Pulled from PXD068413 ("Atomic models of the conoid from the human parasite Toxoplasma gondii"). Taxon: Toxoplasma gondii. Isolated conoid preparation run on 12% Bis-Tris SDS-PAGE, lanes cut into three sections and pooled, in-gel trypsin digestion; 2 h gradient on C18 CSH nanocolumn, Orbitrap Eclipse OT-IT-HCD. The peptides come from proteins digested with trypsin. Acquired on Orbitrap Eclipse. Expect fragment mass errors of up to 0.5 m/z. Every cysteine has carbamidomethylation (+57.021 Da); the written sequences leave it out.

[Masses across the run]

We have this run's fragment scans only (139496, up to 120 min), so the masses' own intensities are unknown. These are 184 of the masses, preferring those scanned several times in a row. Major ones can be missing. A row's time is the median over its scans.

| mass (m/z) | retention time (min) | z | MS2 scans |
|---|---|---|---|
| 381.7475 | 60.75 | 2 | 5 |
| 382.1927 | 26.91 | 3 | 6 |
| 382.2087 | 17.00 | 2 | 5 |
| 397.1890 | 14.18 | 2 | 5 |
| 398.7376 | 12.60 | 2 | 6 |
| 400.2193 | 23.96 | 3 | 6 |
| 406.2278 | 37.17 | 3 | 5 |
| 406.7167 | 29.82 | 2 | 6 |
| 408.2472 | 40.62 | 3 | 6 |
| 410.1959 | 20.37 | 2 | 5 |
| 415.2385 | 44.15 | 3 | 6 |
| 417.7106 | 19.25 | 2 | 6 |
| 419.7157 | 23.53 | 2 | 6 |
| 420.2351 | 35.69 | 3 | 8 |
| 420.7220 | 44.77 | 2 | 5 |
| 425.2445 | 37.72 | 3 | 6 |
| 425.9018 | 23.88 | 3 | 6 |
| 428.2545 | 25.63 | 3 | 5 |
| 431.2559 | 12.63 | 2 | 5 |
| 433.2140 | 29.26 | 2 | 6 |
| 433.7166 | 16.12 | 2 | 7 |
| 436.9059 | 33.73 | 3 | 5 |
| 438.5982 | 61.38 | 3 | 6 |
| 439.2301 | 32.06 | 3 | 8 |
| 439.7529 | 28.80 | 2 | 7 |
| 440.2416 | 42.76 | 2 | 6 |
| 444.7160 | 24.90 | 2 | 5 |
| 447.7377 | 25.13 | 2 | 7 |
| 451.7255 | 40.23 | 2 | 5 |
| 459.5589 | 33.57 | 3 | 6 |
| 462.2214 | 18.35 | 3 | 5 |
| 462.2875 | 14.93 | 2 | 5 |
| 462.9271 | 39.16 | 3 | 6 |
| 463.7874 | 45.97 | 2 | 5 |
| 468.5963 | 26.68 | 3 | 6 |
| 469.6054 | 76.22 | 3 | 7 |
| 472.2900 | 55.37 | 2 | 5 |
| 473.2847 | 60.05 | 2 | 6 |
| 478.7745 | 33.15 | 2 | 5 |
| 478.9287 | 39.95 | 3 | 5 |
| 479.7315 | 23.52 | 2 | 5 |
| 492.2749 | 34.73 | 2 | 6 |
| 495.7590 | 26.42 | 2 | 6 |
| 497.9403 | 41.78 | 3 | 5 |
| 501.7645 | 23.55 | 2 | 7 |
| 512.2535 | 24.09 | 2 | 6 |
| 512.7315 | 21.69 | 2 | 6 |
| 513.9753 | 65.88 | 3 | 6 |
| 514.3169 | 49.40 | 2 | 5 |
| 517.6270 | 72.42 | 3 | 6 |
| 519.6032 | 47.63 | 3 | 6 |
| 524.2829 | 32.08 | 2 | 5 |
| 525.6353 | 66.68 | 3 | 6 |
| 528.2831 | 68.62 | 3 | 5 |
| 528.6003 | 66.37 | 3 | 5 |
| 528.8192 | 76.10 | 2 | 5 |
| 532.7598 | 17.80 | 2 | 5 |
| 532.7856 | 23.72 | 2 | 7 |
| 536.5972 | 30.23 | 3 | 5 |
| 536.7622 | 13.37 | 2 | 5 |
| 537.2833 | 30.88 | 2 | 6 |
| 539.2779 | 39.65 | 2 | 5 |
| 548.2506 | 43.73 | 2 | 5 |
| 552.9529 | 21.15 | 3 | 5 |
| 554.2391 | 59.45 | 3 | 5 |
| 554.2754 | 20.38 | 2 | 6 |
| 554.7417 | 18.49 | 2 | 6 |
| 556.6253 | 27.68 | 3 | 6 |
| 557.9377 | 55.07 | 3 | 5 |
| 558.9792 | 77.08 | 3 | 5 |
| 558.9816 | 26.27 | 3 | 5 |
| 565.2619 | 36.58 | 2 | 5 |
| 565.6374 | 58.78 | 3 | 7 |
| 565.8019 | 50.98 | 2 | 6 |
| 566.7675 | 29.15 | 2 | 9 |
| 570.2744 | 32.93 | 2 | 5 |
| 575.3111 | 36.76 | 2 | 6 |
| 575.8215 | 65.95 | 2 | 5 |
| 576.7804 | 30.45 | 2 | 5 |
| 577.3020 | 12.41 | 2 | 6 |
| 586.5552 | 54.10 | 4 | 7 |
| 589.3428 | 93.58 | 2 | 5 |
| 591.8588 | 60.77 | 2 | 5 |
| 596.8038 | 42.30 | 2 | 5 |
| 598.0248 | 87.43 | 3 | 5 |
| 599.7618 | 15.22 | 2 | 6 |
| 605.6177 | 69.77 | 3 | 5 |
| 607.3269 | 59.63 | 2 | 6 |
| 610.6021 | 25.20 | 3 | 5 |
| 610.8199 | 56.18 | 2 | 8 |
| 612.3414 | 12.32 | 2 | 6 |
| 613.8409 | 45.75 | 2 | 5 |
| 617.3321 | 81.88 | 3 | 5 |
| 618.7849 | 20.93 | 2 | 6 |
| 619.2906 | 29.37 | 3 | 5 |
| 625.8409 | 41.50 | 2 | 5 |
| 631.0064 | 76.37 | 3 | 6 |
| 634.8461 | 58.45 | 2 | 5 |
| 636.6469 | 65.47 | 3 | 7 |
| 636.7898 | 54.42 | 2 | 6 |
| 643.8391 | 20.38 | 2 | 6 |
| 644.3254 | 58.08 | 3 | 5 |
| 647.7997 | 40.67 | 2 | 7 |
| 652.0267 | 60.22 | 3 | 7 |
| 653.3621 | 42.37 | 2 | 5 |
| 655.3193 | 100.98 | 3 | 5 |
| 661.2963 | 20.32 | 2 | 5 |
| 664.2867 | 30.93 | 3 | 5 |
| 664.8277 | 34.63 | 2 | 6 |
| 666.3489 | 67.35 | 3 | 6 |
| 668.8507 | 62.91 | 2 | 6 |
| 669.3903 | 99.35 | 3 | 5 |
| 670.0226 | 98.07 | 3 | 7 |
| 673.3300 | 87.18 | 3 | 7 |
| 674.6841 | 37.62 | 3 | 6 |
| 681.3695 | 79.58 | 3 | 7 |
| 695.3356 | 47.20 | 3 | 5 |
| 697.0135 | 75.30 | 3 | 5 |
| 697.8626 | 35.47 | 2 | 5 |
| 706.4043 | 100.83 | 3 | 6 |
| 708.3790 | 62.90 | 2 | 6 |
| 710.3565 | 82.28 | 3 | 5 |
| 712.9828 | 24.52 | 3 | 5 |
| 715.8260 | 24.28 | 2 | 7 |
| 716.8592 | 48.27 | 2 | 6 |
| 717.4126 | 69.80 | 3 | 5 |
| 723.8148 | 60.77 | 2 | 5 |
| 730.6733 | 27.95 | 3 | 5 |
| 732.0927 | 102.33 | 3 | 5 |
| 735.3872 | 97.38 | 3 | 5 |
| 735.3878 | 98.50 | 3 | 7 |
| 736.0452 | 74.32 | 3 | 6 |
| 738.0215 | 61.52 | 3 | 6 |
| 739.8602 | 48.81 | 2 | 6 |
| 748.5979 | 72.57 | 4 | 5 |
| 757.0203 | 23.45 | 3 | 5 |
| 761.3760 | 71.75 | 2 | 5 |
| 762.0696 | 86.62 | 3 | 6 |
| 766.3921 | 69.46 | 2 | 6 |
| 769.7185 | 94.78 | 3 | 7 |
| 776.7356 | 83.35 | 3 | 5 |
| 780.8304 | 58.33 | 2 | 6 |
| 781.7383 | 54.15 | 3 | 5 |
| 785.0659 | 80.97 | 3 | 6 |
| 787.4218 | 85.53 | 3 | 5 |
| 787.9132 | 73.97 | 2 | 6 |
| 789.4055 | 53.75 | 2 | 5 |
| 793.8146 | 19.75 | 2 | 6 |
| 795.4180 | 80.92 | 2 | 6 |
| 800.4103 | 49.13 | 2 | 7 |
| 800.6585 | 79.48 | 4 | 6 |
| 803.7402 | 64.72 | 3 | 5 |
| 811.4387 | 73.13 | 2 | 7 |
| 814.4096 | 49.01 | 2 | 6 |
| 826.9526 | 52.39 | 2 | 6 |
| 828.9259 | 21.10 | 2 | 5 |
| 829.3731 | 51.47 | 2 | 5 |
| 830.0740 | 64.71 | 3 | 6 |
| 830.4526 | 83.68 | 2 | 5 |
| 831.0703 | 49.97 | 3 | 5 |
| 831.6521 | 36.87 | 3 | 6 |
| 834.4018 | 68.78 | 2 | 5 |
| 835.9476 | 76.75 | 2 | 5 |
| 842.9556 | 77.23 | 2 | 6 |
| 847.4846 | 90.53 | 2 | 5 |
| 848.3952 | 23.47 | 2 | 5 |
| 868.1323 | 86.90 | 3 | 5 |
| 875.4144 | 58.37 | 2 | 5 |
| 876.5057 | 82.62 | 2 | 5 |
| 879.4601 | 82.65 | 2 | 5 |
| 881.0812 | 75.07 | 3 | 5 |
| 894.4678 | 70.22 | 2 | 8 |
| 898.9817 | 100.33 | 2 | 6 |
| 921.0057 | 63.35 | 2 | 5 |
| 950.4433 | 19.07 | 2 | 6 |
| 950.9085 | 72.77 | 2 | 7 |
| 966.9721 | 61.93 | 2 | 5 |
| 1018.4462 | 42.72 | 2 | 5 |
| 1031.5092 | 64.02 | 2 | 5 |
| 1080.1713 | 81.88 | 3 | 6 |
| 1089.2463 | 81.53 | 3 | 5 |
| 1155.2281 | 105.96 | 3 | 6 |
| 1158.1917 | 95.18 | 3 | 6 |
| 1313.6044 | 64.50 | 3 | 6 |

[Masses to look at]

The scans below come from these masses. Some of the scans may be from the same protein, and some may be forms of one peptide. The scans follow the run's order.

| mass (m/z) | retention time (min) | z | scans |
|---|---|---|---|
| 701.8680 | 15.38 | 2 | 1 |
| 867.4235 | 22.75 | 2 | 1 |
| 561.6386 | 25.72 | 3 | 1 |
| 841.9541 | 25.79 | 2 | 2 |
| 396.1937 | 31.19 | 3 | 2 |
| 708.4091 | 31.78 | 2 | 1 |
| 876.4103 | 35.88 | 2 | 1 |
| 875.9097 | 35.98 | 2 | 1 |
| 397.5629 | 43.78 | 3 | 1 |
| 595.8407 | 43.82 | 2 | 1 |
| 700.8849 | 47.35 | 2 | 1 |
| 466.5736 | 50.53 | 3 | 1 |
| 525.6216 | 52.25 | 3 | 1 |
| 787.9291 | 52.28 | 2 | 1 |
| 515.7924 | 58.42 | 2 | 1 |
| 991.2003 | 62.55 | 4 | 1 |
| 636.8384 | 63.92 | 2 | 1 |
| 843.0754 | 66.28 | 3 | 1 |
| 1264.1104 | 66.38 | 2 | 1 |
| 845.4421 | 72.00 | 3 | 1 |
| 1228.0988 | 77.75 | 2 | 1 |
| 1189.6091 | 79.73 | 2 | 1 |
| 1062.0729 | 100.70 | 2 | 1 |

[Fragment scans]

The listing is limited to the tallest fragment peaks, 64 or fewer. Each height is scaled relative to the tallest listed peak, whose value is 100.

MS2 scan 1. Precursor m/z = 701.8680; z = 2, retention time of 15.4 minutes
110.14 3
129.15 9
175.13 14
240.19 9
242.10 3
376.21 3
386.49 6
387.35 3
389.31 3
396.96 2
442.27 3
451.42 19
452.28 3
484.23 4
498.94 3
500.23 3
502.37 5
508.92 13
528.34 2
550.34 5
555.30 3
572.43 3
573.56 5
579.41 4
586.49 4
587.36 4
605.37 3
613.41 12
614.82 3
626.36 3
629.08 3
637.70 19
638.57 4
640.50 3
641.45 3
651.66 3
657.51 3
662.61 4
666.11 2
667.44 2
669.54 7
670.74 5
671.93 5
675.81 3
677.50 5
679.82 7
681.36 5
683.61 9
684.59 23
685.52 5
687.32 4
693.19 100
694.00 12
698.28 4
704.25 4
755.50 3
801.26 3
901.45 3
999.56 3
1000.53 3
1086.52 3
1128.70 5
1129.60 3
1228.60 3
Peptide call: EKEDENRLLTR, 0.99
Annotated peaks: 693.19 -> parent-H2O++ | 451.42 -> y7++ or b7++ | 637.70 -> y10++ | 175.13 -> y1 | 508.92 -> y8++ | 613.41 -> b5-H2O | 240.19 -> b2-H2O | 755.50 -> y6-NH3 | 641.45 -> y5-NH3 | 999.56 -> y8-NH3 | 1228.60 -> b10 | 389.31 -> y3 | 640.50 -> y5-H2O | 1000.53 -> y8-NH3 isotope

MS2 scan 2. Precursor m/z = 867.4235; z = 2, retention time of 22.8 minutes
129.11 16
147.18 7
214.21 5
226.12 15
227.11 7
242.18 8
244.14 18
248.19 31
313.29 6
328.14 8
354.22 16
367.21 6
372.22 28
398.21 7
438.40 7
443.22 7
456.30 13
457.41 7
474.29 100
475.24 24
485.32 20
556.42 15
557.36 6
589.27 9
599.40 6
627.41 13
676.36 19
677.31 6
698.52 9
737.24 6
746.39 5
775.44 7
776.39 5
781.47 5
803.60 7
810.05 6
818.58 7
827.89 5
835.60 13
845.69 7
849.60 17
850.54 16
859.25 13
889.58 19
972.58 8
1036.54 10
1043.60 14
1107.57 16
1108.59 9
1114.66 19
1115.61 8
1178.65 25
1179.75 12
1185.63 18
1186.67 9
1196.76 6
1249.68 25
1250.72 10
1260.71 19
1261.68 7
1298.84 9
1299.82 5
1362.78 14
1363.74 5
Peptide call: DKQLAAAM(+15.99)NVSDPETK, 0.99
Annotated peaks: 474.29 -> y4 | 248.19 -> y2 | 372.22 -> b3 | 1249.68 -> y12 | 1178.65 -> y11 | 475.24 -> y4 isotope | 485.32 -> b4 | 676.36 -> y6 | 1260.71 -> b12 | 889.58 -> y8 | 244.14 -> b2 | 129.11 -> y1-H2O | 1107.57 -> y10 | 354.22 -> b3-H2O | 556.42 -> b5 | 226.12 -> b2-H2O | 1362.78 -> y13 | 456.30 -> y4-H2O | 627.41 -> b6 | 1179.75 -> y11 isotope | 1036.54 -> y9 | 1250.72 -> y12 isotope | 698.52 -> b7 | 1108.59 -> y10 isotope | 589.27 -> y5 | 775.44 -> y7 | 1261.68 -> b12 isotope | 147.18 -> y1 | 599.40 -> a6 | 677.31 -> y6 isotope | 810.05 -> y15++ | 557.36 -> b5 isotope | 1363.74 -> y13 isotope

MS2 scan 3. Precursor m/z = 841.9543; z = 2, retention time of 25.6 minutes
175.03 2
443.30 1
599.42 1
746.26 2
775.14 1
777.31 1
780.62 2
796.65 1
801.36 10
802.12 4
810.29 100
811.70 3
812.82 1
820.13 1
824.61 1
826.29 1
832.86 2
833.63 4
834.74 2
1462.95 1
Peptide call: unidentified

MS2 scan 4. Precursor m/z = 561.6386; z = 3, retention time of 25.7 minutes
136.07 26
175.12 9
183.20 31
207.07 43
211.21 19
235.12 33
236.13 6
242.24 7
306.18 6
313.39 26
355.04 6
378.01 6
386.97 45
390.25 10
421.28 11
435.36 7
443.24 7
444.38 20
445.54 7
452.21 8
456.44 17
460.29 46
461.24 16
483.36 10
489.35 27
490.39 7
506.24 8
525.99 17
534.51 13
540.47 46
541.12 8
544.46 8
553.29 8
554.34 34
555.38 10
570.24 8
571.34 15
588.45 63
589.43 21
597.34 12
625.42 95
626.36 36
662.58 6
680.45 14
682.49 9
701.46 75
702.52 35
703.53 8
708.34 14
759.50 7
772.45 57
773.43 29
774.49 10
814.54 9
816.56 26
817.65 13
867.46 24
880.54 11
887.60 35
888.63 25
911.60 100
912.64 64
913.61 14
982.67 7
Peptide call: RPASAAAM(+15.99)PLLQPSTR, 0.99
Annotated peaks: 911.60 -> y8 | 625.42 -> b7 | 701.46 -> y6 | 912.64 -> y8 isotope | 588.45 -> y5 | 772.45 -> b8 | 460.29 -> y4 | 386.97 -> b8++ | 626.36 -> b7 isotope | 702.52 -> y6 isotope | 554.34 -> b6 | 773.43 -> b8 isotope | 313.39 -> b7++ | 589.43 -> y5 isotope | 456.44 -> y8++ | 461.24 -> y4 isotope | 571.34 -> y5-NH3 | 483.36 -> b5 | 555.38 -> b6 isotope | 175.12 -> y1 | 814.54 -> y7 | 435.36 -> b9++ | 982.67 -> b10 | 443.24 -> y4-NH3 | 242.24 -> b5++

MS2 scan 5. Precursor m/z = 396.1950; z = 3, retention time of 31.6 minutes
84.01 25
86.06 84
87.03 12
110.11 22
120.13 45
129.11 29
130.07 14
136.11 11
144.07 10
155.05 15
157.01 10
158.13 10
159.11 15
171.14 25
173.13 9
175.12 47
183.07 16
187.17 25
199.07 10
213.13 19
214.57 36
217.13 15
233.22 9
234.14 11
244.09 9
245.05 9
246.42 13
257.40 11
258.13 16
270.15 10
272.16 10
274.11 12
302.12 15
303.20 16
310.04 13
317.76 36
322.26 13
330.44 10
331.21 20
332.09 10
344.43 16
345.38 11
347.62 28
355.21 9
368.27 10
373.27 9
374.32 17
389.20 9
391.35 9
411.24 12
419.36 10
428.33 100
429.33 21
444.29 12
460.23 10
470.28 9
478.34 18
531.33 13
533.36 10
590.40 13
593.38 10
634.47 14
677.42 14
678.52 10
Peptide call: AGEDASDLPGVR, 0.99
Annotated peaks: 428.33 -> y4 | 86.06 -> L/I immonium | 175.12 -> y1 | 214.57 -> y4++ | 129.11 -> b2 | 429.33 -> y4 isotope | 331.21 -> y3 | 258.13 -> b3 | 411.24 -> y4-NH3 | 274.11 -> y2 | 158.13 -> y1-NH3

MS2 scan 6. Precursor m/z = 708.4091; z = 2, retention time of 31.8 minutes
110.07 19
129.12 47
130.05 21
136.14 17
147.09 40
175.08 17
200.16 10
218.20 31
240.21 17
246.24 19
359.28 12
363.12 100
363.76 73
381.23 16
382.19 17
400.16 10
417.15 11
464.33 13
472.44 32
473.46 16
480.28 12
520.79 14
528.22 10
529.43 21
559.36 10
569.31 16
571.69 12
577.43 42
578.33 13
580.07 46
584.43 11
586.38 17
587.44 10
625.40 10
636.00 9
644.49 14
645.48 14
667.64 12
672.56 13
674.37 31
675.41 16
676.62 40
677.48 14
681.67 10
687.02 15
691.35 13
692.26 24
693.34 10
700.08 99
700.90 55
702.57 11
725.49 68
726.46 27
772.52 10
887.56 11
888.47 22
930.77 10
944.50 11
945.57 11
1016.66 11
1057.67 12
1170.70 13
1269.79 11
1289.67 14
Peptide call: KEKGDLSADLLVK, 0.99
Annotated peaks: 129.12 -> y1-H2O | 580.07 -> y11++ | 147.09 -> y1 | 472.44 -> y4 | 529.43 -> b10++ | 246.24 -> y2 | 240.21 -> b2-H2O | 644.49 -> y12++ | 1170.70 -> b11 | 1057.67 -> b10 | 359.28 -> y3 | 944.50 -> b9 | 1269.79 -> b12

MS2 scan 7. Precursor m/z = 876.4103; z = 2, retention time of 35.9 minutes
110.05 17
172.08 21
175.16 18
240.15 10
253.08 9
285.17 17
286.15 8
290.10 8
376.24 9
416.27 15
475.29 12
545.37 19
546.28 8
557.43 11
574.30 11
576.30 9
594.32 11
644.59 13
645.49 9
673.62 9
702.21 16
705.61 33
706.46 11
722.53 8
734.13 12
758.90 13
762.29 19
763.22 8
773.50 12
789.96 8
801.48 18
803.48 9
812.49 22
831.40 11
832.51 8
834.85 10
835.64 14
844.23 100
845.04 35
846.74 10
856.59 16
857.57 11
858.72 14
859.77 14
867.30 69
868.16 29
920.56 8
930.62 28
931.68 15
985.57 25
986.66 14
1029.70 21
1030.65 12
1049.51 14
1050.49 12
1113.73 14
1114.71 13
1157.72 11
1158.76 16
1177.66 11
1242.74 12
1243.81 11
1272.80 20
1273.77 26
Peptide call: GNLCEKEM(+15.99)EVEQLR isolated at M+1, 0.99
Annotated peaks: 867.30 -> parent-H2O++ | 172.08 -> b2 | 545.37 -> y4 | 175.16 -> y1 | 285.17 -> b3 | 702.21 -> b6 | 416.27 -> y3 | 1049.51 -> y8 | 734.13 -> y11++ | 773.50 -> y6 | 574.30 -> b5 | 831.40 -> b7 | 1177.66 -> y9 | 920.56 -> y7

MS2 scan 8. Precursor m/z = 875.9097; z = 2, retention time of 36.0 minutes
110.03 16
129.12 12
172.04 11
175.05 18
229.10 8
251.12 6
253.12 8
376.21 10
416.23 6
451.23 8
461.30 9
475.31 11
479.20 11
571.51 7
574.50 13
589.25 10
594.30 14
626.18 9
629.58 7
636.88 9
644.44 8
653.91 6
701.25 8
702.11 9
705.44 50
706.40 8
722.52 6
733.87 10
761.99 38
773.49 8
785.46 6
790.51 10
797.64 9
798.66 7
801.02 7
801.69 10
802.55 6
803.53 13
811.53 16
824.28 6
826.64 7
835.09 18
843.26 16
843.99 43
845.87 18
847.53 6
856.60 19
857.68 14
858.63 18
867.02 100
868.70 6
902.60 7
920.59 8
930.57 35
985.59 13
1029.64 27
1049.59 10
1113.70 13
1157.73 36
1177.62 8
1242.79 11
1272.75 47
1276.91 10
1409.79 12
Peptide call: GNLCEKEM(+15.99)EVEQLR, 0.99
Annotated peaks: 867.02 -> parent-H2O++ | 175.05 -> y1 | 172.04 -> b2 | 790.51 -> y12++ | 589.25 -> y9++ | 1049.59 -> y8 | 733.87 -> y11++ | 702.11 -> b6 | 644.44 -> y5 | 920.59 -> y7 | 1177.62 -> y9 | 773.49 -> y6 | 902.60 -> y7-H2O | 653.91 -> y10++ | 416.23 -> y3 | 847.53 -> y13++

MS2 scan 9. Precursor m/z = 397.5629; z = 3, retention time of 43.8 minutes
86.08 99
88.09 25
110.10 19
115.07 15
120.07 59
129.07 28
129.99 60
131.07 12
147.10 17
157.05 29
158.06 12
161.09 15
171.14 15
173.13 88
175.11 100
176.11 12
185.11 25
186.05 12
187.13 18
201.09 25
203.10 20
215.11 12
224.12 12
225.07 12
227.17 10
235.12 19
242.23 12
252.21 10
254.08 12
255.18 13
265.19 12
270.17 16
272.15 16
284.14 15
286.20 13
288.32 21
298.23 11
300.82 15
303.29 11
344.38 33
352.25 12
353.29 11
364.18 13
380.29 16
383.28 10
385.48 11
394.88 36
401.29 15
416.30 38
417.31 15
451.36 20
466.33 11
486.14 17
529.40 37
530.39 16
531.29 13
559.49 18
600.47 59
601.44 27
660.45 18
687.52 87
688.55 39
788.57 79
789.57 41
Peptide call: DSSLTSALLRK, 0.99
Annotated peaks: 175.11 -> a2 | 86.08 -> L/I immonium | 687.52 -> y6 | 788.57 -> y7 | 600.47 -> y5 | 789.57 -> y7 isotope | 688.55 -> y6 isotope | 416.30 -> y3 | 529.40 -> y4 | 394.88 -> y7++ | 344.38 -> y6++ | 601.44 -> y5 isotope | 185.11 -> b2-H2O | 88.09 -> a1 | 451.36 -> y8++ | 203.10 -> b2 | 147.10 -> y1 | 272.15 -> b3-H2O | 530.39 -> y4 isotope | 300.82 -> y5++ | 417.31 -> y3 isotope | 286.20 -> y2-NH3 | 303.29 -> y2

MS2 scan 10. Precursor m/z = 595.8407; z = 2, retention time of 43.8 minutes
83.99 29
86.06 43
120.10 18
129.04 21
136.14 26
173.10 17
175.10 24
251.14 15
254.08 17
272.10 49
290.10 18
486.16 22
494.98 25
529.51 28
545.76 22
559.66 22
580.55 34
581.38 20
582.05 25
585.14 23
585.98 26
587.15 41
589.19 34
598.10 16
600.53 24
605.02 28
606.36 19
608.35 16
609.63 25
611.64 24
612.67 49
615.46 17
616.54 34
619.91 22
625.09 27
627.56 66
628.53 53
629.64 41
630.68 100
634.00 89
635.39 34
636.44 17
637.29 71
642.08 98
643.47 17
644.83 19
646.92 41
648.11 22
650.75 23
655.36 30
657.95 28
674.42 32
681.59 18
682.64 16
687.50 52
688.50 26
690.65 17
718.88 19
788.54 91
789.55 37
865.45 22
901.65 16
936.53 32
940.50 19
The same neutral mass as scan 9, in a different charge state and at about the same time. Recurring here: scan 9's y4, y5, y6 and y7.
Peptide call: DSSLTSALLRK, 0.95
Annotated peaks: 788.54 -> y7 | 687.50 -> y6 | 272.10 -> b3-H2O | 86.06 -> L/I immonium | 587.15 -> parent-H2O++ | 789.55 -> y7 isotope | 529.51 -> y4 | 688.50 -> y6 isotope | 494.98 -> y9++ | 600.53 -> y5 | 175.10 -> a2 | 290.10 -> b3 | 901.65 -> y8

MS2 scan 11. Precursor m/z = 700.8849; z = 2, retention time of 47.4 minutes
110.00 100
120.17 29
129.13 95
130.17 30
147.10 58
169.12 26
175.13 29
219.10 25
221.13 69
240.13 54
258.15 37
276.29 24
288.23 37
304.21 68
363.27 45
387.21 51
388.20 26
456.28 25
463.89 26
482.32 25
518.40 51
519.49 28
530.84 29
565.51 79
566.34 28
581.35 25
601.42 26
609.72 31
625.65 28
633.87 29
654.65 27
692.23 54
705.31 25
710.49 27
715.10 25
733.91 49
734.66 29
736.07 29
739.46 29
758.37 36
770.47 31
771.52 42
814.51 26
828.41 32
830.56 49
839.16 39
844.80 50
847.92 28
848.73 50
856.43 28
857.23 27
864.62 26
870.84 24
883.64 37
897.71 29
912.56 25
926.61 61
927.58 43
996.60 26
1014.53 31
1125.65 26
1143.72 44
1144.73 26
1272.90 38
Peptide call: KEAELQALIEEK, 0.99
Annotated peaks: 129.13 -> y1-H2O | 147.10 -> y1 | 240.13 -> b2-H2O | 692.23 -> parent-H2O++ | 518.40 -> y4 | 830.56 -> y7 | 1143.72 -> y10 | 1272.90 -> y11 | 258.15 -> b2 | 883.64 -> b8 | 770.47 -> b7 | 1144.73 -> y10 isotope | 996.60 -> b9 | 1125.65 -> b10 | 276.29 -> y2

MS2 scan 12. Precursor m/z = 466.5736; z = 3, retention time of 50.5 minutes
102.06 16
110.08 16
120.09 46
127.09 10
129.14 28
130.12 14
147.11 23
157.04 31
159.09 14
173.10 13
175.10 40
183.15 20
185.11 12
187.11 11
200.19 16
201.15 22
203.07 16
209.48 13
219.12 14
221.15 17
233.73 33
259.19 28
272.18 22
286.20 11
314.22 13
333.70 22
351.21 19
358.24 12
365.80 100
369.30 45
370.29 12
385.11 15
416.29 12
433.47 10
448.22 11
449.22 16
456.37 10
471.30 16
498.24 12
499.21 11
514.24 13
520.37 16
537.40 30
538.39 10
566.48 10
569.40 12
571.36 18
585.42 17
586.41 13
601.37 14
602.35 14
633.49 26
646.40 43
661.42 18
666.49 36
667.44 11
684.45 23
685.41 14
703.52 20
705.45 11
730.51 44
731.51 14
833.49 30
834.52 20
Peptide call: LSFPSEAEAPPPR, 0.99
Annotated peaks: 120.09 -> F immonium | 369.30 -> y3 | 175.10 -> y1 | 666.49 -> y6 | 233.73 -> y4++ | 537.40 -> y5 | 201.15 -> b2 | 333.70 -> y6++ | 272.18 -> y2 | 183.15 -> b2-H2O | 661.42 -> b6 | 520.37 -> y5-NH3 | 370.29 -> y3 isotope | 667.44 -> y6 isotope | 538.39 -> y5 isotope

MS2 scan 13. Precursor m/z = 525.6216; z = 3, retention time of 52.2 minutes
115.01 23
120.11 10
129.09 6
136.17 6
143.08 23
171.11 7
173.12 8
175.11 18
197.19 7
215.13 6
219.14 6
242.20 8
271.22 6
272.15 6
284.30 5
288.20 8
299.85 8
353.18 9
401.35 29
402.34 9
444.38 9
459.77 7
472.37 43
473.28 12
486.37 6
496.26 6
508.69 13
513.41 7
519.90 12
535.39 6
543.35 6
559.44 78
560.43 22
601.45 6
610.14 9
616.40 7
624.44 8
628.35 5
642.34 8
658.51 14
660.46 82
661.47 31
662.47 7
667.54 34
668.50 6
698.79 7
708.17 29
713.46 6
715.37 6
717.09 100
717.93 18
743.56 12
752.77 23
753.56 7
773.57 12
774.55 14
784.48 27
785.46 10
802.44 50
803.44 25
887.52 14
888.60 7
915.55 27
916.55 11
Peptide call: AAVDRDSSLTSALLR, 0.99
Annotated peaks: 717.09 -> y13++ | 660.46 -> y6 | 559.44 -> y5 | 802.44 -> b8 | 472.37 -> y4 | 667.54 -> y12++ | 661.47 -> y6 isotope | 708.17 -> y13-H2O++ | 401.35 -> y3 | 915.55 -> b9 | 803.44 -> b8 isotope | 143.08 -> b2 | 752.77 -> y14++ | 560.43 -> y5 isotope | 175.11 -> y1 | 658.51 -> y12-H2O++ | 508.69 -> b10++ | 519.90 -> parent-H2O+++ | 773.57 -> y7 | 473.28 -> y4 isotope | 743.56 -> y14-H2O++ | 916.55 -> b9 isotope | 402.34 -> y3 isotope | 610.14 -> y11++ | 288.20 -> y2 | 242.20 -> b3 | 513.41 -> b5 | 543.35 -> b11-H2O++ | 496.26 -> b5-NH3 | 715.37 -> b7 | 628.35 -> b6

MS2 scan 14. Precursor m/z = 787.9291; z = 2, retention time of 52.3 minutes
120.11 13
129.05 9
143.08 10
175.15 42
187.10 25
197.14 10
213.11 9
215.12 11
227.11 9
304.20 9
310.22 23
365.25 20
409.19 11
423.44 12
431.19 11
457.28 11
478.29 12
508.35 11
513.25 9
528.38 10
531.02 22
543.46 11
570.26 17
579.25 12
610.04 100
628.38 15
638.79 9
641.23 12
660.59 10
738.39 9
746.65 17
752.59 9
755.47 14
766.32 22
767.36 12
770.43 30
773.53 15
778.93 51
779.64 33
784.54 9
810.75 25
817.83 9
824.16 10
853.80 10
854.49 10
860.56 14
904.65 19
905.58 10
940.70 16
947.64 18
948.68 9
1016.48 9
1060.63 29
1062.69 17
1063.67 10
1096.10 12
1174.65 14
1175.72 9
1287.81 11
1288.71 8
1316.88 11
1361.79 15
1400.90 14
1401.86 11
The same neutral mass as scan 13, in a different charge state and at about the same time. The peaks in common include scan 13's b2, b5, b6, y1, y6, y7, y11++ and y14++.
Peptide call: AAVDRDSSLTSALLR, 0.99
Annotated peaks: 610.04 -> y11++ | 778.93 -> parent-H2O++ | 175.15 -> y1 | 947.64 -> y9 | 1062.69 -> y10 | 628.38 -> b6 | 773.53 -> y7 | 1400.90 -> b14 | 860.56 -> y8 | 1174.65 -> b12 | 1287.81 -> b13 | 1401.86 -> b14 isotope | 143.08 -> b2 | 660.59 -> y6 | 1063.67 -> y10 isotope | 948.68 -> y9 isotope | 1175.72 -> b12 isotope | 513.25 -> b5 | 1016.48 -> b10 | 752.59 -> y14++ | 1288.71 -> b13 isotope

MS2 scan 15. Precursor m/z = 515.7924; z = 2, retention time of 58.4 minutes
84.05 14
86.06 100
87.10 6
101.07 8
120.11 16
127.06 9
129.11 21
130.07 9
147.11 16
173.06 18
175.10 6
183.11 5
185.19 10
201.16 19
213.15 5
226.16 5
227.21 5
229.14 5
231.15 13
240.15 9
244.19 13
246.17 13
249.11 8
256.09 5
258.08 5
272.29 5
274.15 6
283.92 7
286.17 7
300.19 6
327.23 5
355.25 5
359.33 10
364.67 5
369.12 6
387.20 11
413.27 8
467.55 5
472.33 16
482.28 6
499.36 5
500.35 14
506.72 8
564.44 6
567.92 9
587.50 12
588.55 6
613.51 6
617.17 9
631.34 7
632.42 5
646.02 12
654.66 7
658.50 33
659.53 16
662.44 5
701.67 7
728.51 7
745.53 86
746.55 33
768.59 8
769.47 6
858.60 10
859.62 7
Relative to scan 6, this peptide measures about 385.23 Da lighter. The peaks in common include scan 6's y1, y2, y3 and y4.
Peptide call: GDLSADLLVK, 0.99
Annotated peaks: 86.06 -> L/I immonium | 745.53 -> y7 | 746.55 -> y7 isotope | 658.50 -> y6 | 129.11 -> y1-H2O | 173.06 -> b2 | 659.53 -> y6 isotope | 147.11 -> y1 | 472.33 -> y4 | 246.17 -> y2 | 587.50 -> y5 | 858.60 -> y8 | 359.33 -> y3 | 506.72 -> parent-H2O++ | 859.62 -> y8 isotope | 286.17 -> b3 | 728.51 -> y7-NH3 | 588.55 -> y5 isotope | 258.08 -> a3 | 355.25 -> b4-H2O | 229.14 -> y2-NH3

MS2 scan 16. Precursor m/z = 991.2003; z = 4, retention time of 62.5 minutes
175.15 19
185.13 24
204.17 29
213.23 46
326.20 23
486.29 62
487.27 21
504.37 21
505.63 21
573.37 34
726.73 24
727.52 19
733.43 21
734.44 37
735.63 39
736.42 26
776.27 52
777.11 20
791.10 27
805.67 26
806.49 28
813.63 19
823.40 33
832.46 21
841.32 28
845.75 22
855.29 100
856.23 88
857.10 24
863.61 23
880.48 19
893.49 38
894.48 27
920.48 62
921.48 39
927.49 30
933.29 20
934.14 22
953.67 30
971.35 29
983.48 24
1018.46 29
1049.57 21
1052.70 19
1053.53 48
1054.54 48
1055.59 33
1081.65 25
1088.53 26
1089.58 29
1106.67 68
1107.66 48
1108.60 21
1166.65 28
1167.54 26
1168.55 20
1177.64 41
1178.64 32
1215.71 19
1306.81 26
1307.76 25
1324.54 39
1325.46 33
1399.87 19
Peptide call: ASPM(+15.99)PVHASLHAPSPLVPVEGSACDSNALCCCSPNAGK, 0.99
Annotated peaks: 855.29 -> b17++ | 486.29 -> y5 | 1053.53 -> y9 | 893.49 -> y8 | 573.37 -> y6 | 1089.58 -> b22++ | 204.17 -> y2 | 1166.65 -> y10 | 805.67 -> b16++ | 1167.54 -> y10 isotope | 487.27 -> y5 isotope | 733.43 -> y7 | 504.37 -> b10++ | 1215.71 -> b12 | 1399.87 -> b14 | 1052.70 -> y30+++

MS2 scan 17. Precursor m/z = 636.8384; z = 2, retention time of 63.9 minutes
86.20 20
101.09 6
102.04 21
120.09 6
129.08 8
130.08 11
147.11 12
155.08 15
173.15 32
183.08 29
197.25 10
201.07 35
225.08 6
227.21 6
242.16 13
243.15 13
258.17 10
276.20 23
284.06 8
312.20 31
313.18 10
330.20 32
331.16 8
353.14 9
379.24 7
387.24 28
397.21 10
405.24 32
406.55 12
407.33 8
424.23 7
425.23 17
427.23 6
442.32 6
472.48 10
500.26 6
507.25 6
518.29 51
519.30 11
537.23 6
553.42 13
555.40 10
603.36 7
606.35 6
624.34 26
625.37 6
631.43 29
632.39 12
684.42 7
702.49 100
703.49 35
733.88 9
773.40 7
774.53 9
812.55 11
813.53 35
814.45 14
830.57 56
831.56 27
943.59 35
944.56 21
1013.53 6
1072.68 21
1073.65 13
Compared with scan 11, the neutral mass is about 128.09 Da lighter. Recurring here: scan 11's y1, y2, y4 and y7.
Peptide call: EAELQALIEEK, 0.99
Annotated peaks: 702.49 -> y6 | 830.57 -> y7 | 518.29 -> y4 | 703.49 -> y6 isotope | 813.53 -> y7-NH3 | 943.59 -> y8 | 201.07 -> b2 | 173.15 -> a2 | 330.20 -> b3 | 405.24 -> y3 | 312.20 -> b3-H2O | 183.08 -> b2-H2O | 631.43 -> y5 | 387.24 -> y3-H2O | 831.56 -> y7 isotope | 624.34 -> b6-H2O | 276.20 -> y2 | 1072.68 -> y9 | 102.04 -> a1 | 944.56 -> y8 isotope | 86.20 -> L/I immonium | 425.23 -> b4-H2O | 814.45 -> y7-NH3 isotope | 1073.65 -> y9 isotope | 632.39 -> y5 isotope | 147.11 -> y1 | 519.30 -> y4 isotope | 812.55 -> y7-H2O | 472.48 -> y8++ | 258.17 -> y2-H2O | 129.08 -> y1-H2O | 684.42 -> y6-H2O | 500.26 -> y4-H2O

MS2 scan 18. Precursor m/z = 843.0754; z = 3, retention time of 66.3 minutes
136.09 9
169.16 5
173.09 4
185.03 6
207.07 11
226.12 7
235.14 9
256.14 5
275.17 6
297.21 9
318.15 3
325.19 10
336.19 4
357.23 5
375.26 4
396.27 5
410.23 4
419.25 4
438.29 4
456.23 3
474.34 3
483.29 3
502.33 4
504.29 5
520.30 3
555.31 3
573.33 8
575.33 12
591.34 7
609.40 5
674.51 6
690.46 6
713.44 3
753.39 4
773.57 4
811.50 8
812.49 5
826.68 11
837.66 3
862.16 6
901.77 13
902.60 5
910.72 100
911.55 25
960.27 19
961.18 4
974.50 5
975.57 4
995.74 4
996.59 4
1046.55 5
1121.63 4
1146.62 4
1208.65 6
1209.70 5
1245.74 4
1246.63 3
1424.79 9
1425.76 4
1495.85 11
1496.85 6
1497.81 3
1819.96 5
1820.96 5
Peptide call: AYTTTAVPAGVASESFYHVANDAGK, 0.99
Annotated peaks: 910.72 -> y18++ | 960.27 -> y19++ | 901.77 -> y18-H2O++ | 575.33 -> y6 | 1495.85 -> y14 | 826.68 -> y16++ | 207.07 -> a2 | 1424.79 -> y13 | 235.14 -> b2 | 136.09 -> Y immonium | 811.50 -> y8 | 591.34 -> b6-H2O | 1208.65 -> y11 | 1496.85 -> y14 isotope | 674.51 -> y7 | 275.17 -> y3 | 862.16 -> y17++ | 690.46 -> b7-H2O | 609.40 -> b6 | 1820.96 -> y18 isotope | 1209.70 -> y11 isotope | 504.29 -> y5 | 974.50 -> y9 | 1819.96 -> y18 | 995.74 -> y20++ | 1121.63 -> y10 | 1425.76 -> y13 isotope | 419.25 -> b4-H2O | 336.19 -> b3 | 975.57 -> y9 isotope | 520.30 -> b5-H2O | 318.15 -> b3-H2O

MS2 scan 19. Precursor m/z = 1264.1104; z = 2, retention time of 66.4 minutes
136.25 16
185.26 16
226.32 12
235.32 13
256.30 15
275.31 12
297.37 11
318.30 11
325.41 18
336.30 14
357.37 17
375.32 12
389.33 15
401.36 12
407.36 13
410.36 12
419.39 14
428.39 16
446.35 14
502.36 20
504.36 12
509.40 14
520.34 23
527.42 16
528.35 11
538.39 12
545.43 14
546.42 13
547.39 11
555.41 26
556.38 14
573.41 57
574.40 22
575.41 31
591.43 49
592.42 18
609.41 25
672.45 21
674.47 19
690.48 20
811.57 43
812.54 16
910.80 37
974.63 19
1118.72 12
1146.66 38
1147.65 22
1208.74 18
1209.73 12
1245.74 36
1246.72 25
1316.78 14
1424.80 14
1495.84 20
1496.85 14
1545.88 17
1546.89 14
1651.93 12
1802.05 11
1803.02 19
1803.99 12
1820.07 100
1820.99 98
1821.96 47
Same neutral mass as scan 18, in a different charge state and at about the same time. The peaks in common include scan 18's y7, y8, y9, y11, y13, y14, y18 and y18++.
Peptide call: AYTTTAVPAGVASESFYHVANDAGK, 0.99
Annotated peaks: 1820.07 -> y18 | 1820.99 -> y18 isotope | 591.43 -> b6-H2O | 811.57 -> y8 | 910.80 -> y18++ | 575.41 -> y6 | 609.41 -> b6 | 520.34 -> b5-H2O | 1495.84 -> y14 | 690.48 -> b7-H2O | 674.47 -> y7 | 974.63 -> y9 | 1803.02 -> y18-NH3 | 592.42 -> b6-H2O isotope | 1208.74 -> y11 | 812.54 -> y8 isotope | 136.25 -> Y immonium | 419.39 -> b4-H2O | 1496.85 -> y14 isotope | 336.30 -> b3 | 1424.80 -> y13 | 235.32 -> b2 | 1803.99 -> y18-NH3 isotope | 275.31 -> y3 | 1209.73 -> y11 isotope | 1651.93 -> y16 | 504.36 -> y5 | 538.39 -> b5 | 318.30 -> b3-H2O | 1802.05 -> y18-H2O

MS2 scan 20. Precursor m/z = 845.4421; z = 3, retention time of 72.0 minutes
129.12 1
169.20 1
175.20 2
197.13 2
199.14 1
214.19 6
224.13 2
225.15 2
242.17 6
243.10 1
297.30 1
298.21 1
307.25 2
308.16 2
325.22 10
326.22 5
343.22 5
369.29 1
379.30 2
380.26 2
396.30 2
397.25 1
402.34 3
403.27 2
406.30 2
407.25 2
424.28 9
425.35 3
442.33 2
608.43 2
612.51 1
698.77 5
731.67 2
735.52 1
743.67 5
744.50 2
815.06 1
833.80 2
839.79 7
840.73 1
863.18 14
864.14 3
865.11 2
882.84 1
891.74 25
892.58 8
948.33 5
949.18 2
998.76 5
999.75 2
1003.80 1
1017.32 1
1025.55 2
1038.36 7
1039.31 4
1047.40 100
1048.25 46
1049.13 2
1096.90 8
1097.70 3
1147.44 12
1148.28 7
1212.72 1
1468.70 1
Peptide call: QLTVPTLGPAAPAAAGTGEAWGDARR, 0.90
Annotated peaks: 1047.40 -> y22++ | 891.74 -> y19++ | 863.18 -> y18++ | 1147.44 -> y24++ | 325.22 -> b3-H2O | 424.28 -> b4-H2O | 1096.90 -> y23++ | 839.79 -> parent-H2O+++ | 242.17 -> b2 | 214.19 -> a2 | 948.33 -> y20++ | 743.67 -> y15++ | 343.22 -> b3 | 998.76 -> y21++ | 402.34 -> y3 | 175.20 -> y1

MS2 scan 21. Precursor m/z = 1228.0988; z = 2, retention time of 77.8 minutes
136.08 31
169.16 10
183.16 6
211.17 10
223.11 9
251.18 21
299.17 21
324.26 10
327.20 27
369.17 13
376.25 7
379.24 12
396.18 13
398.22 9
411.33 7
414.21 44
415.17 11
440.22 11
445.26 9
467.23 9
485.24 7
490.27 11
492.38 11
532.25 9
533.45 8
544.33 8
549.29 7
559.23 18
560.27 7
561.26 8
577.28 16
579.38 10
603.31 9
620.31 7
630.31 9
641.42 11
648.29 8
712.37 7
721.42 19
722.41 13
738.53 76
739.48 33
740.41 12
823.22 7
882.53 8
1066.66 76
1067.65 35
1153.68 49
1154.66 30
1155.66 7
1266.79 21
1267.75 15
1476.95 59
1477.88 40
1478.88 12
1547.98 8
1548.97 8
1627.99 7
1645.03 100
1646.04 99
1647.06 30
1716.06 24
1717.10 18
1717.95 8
Peptide call: SYYYYAPAPLLSPSGSPPPAGGSR, 0.99
Annotated peaks: 1645.03 -> y18 | 1646.04 -> y18 isotope | 1066.66 -> y12 | 738.53 -> y8 | 1476.95 -> y16 | 1153.68 -> y13 | 414.21 -> b3 | 1477.88 -> y16 isotope | 1067.65 -> y12 isotope | 739.48 -> y8 isotope | 136.08 -> Y immonium | 1154.66 -> y13 isotope | 1716.06 -> y19 | 251.18 -> b2 | 1266.79 -> y14 | 721.42 -> y8-NH3 | 559.23 -> b4-H2O | 1717.10 -> y19 isotope | 577.28 -> b4 | 1267.75 -> y14 isotope | 396.18 -> b3-H2O | 740.41 -> b5 | 415.17 -> b3 isotope | 641.42 -> y7 | 223.11 -> a2 | 1547.98 -> y17 | 882.53 -> y10 | 544.33 -> y6 | 1717.95 -> b16 | 1548.97 -> y17 isotope | 823.22 -> y18++ | 376.25 -> y4 | 549.29 -> a4 | 1627.99 -> y18-NH3 | 712.37 -> a5 | 560.27 -> b4-H2O isotope

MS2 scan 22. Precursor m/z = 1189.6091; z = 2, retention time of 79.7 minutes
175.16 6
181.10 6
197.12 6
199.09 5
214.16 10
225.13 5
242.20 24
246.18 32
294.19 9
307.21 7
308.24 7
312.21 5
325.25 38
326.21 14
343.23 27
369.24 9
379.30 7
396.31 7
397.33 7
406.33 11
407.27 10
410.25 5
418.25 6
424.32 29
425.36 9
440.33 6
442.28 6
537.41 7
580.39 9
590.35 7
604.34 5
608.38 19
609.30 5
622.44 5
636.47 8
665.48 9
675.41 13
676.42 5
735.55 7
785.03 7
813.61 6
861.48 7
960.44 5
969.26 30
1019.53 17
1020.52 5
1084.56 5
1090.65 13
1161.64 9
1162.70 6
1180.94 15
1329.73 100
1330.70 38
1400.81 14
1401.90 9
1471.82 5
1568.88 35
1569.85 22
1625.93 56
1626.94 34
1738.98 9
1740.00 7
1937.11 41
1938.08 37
Against scan 20, the neutral mass is about 156.10 Da lighter. Shared peaks include that scan's b2, b3 and y1. Moved by the same mass, divided by the ion's charge: that scan's y3 to 246.18 (y2 here), y15++ to 665.48 (y14++ here), y18++ to 785.03 (y17++ here), y19++ to 813.61 (y18++ here), y22++ to 969.26 (y21++ here).
Peptide call: QLTVPTLGPAAPAAAGTGEAWGDAR, 0.99
Annotated peaks: 1329.73 -> y14 | 1625.93 -> y18 | 1937.11 -> y21 | 1330.70 -> y14 isotope | 325.25 -> b3-H2O | 1938.08 -> y21 isotope | 1568.88 -> y17 | 1626.94 -> y18 isotope | 246.18 -> y2 | 969.26 -> y21++ | 424.32 -> b4-H2O | 343.23 -> b3 | 242.20 -> b2 | 1569.85 -> y17 isotope | 1019.53 -> y10 | 1180.94 -> parent-H2O++ | 1400.81 -> y15 | 1090.65 -> y11 | 675.41 -> y6 | 214.16 -> a2 | 1401.90 -> y15 isotope | 665.48 -> y14++ | 1738.98 -> y19 | 1161.64 -> y12 | 735.55 -> b7-H2O | 785.03 -> y17++ | 861.48 -> y8 | 1740.00 -> y19 isotope | 1162.70 -> y12 isotope | 418.25 -> y4 | 442.28 -> b4 | 175.16 -> y1 | 813.61 -> y18++ | 604.34 -> y5 | 622.44 -> b6-H2O | 1471.82 -> y16 | 225.13 -> b2-NH3 | 1020.52 -> y10 isotope | 676.42 -> y6 isotope

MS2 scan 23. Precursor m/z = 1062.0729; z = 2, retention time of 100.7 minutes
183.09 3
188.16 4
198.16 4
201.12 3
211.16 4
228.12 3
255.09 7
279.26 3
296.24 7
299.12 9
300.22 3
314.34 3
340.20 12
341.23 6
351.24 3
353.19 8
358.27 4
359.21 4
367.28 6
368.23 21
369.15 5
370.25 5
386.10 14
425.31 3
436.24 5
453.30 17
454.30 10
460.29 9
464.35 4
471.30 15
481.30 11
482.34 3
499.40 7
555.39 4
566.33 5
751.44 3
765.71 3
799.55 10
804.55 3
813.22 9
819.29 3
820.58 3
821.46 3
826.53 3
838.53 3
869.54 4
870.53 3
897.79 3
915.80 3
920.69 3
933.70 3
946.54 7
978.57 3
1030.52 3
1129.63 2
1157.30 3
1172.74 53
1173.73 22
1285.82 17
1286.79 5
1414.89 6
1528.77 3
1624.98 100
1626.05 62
Peptide call: LGQSIPLELPEFPLETPSR, 0.99
Annotated peaks: 1624.98 -> y14 | 1626.05 -> y14 isotope | 1172.74 -> y10 | 1173.73 -> y10 isotope | 368.23 -> b4-H2O | 1285.82 -> y11 | 471.30 -> a5 | 481.30 -> b5-H2O | 799.55 -> y7 | 460.29 -> y4 | 299.12 -> b3 | 813.22 -> y14++ | 946.54 -> y8 | 499.40 -> b5 | 1414.89 -> y12 | 1286.79 -> y11 isotope | 369.15 -> b4-H2O isotope | 359.21 -> y3 | 869.54 -> y15++ | 358.27 -> a4 | 933.70 -> b9-H2O | 838.53 -> b8 | 821.46 -> b8-NH3 | 820.58 -> b8-H2O

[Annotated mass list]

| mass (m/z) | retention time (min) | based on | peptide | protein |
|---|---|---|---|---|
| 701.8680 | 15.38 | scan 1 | EKEDENRLLTR | Uncharacterized protein (S8GB40) |
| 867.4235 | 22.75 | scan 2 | DKQLAAAM(+15.99)NVSDPETK | Uncharacterized protein (S8GB40) |
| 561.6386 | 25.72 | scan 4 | RPASAAAM(+15.99)PLLQPSTR | Uncharacterized protein (S8GB40) |
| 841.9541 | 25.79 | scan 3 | unknown | - |
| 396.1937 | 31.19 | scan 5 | AGEDASDLPGVR | Uncharacterized protein (S8GB40) |
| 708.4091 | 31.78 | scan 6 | KEKGDLSADLLVK | Uncharacterized protein (S8GB40) |
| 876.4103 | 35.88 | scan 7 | GNLCEKEM(+15.99)EVEQLR isolated at M+1 | Uncharacterized protein (S8GB40) |
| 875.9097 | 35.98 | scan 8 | GNLCEKEM(+15.99)EVEQLR | Uncharacterized protein (S8GB40) |
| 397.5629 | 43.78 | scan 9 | DSSLTSALLRK | Uncharacterized protein (S8GB40) |
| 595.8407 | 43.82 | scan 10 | DSSLTSALLRK | Uncharacterized protein (S8GB40) |
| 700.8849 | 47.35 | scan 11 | KEAELQALIEEK | Uncharacterized protein (S8GB40) |
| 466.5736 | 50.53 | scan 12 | LSFPSEAEAPPPR | Uncharacterized protein (S8GB40) |
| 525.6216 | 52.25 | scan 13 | AAVDRDSSLTSALLR | Uncharacterized protein (S8GB40) |
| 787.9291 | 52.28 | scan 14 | AAVDRDSSLTSALLR | Uncharacterized protein (S8GB40) |
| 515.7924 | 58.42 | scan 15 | GDLSADLLVK | Uncharacterized protein (S8GB40) |
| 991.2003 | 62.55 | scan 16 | ASPM(+15.99)PVHASLHAPSPLVPVEGSACDSNALCCCSPNAGK | Uncharacterized protein (S8GB40) |
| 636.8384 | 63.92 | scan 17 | EAELQALIEEK | Uncharacterized protein (S8GB40) |
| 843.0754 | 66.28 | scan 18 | AYTTTAVPAGVASESFYHVANDAGK | Uncharacterized protein (S8GB40) |
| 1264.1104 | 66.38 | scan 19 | AYTTTAVPAGVASESFYHVANDAGK | Uncharacterized protein (S8GB40) |
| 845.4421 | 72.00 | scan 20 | QLTVPTLGPAAPAAAGTGEAWGDARR | Uncharacterized protein (S8GB40) |
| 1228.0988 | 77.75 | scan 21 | SYYYYAPAPLLSPSGSPPPAGGSR | Uncharacterized protein (S8GB40) |
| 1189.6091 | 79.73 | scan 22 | QLTVPTLGPAAPAAAGTGEAWGDAR | Uncharacterized protein (S8GB40) |
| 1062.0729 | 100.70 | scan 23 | LGQSIPLELPEFPLETPSR | Uncharacterized protein (S8GB40) |

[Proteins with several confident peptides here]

- Scans 1, 2, 4, 5, 6, 7, 8, 9, 10, 11, 12, 13, 14, 15, 16, 17, 18, 19, 20, 21, 22 and 23: 18 peptides of Uncharacterized protein (TGME49_230340, S8GB40). These scans cover residues 129-141, 144-162, 194-296, 315-340, 346-372, 403-416, 424-436, 445-456, 466-476 and 496-511 of its 949 residues.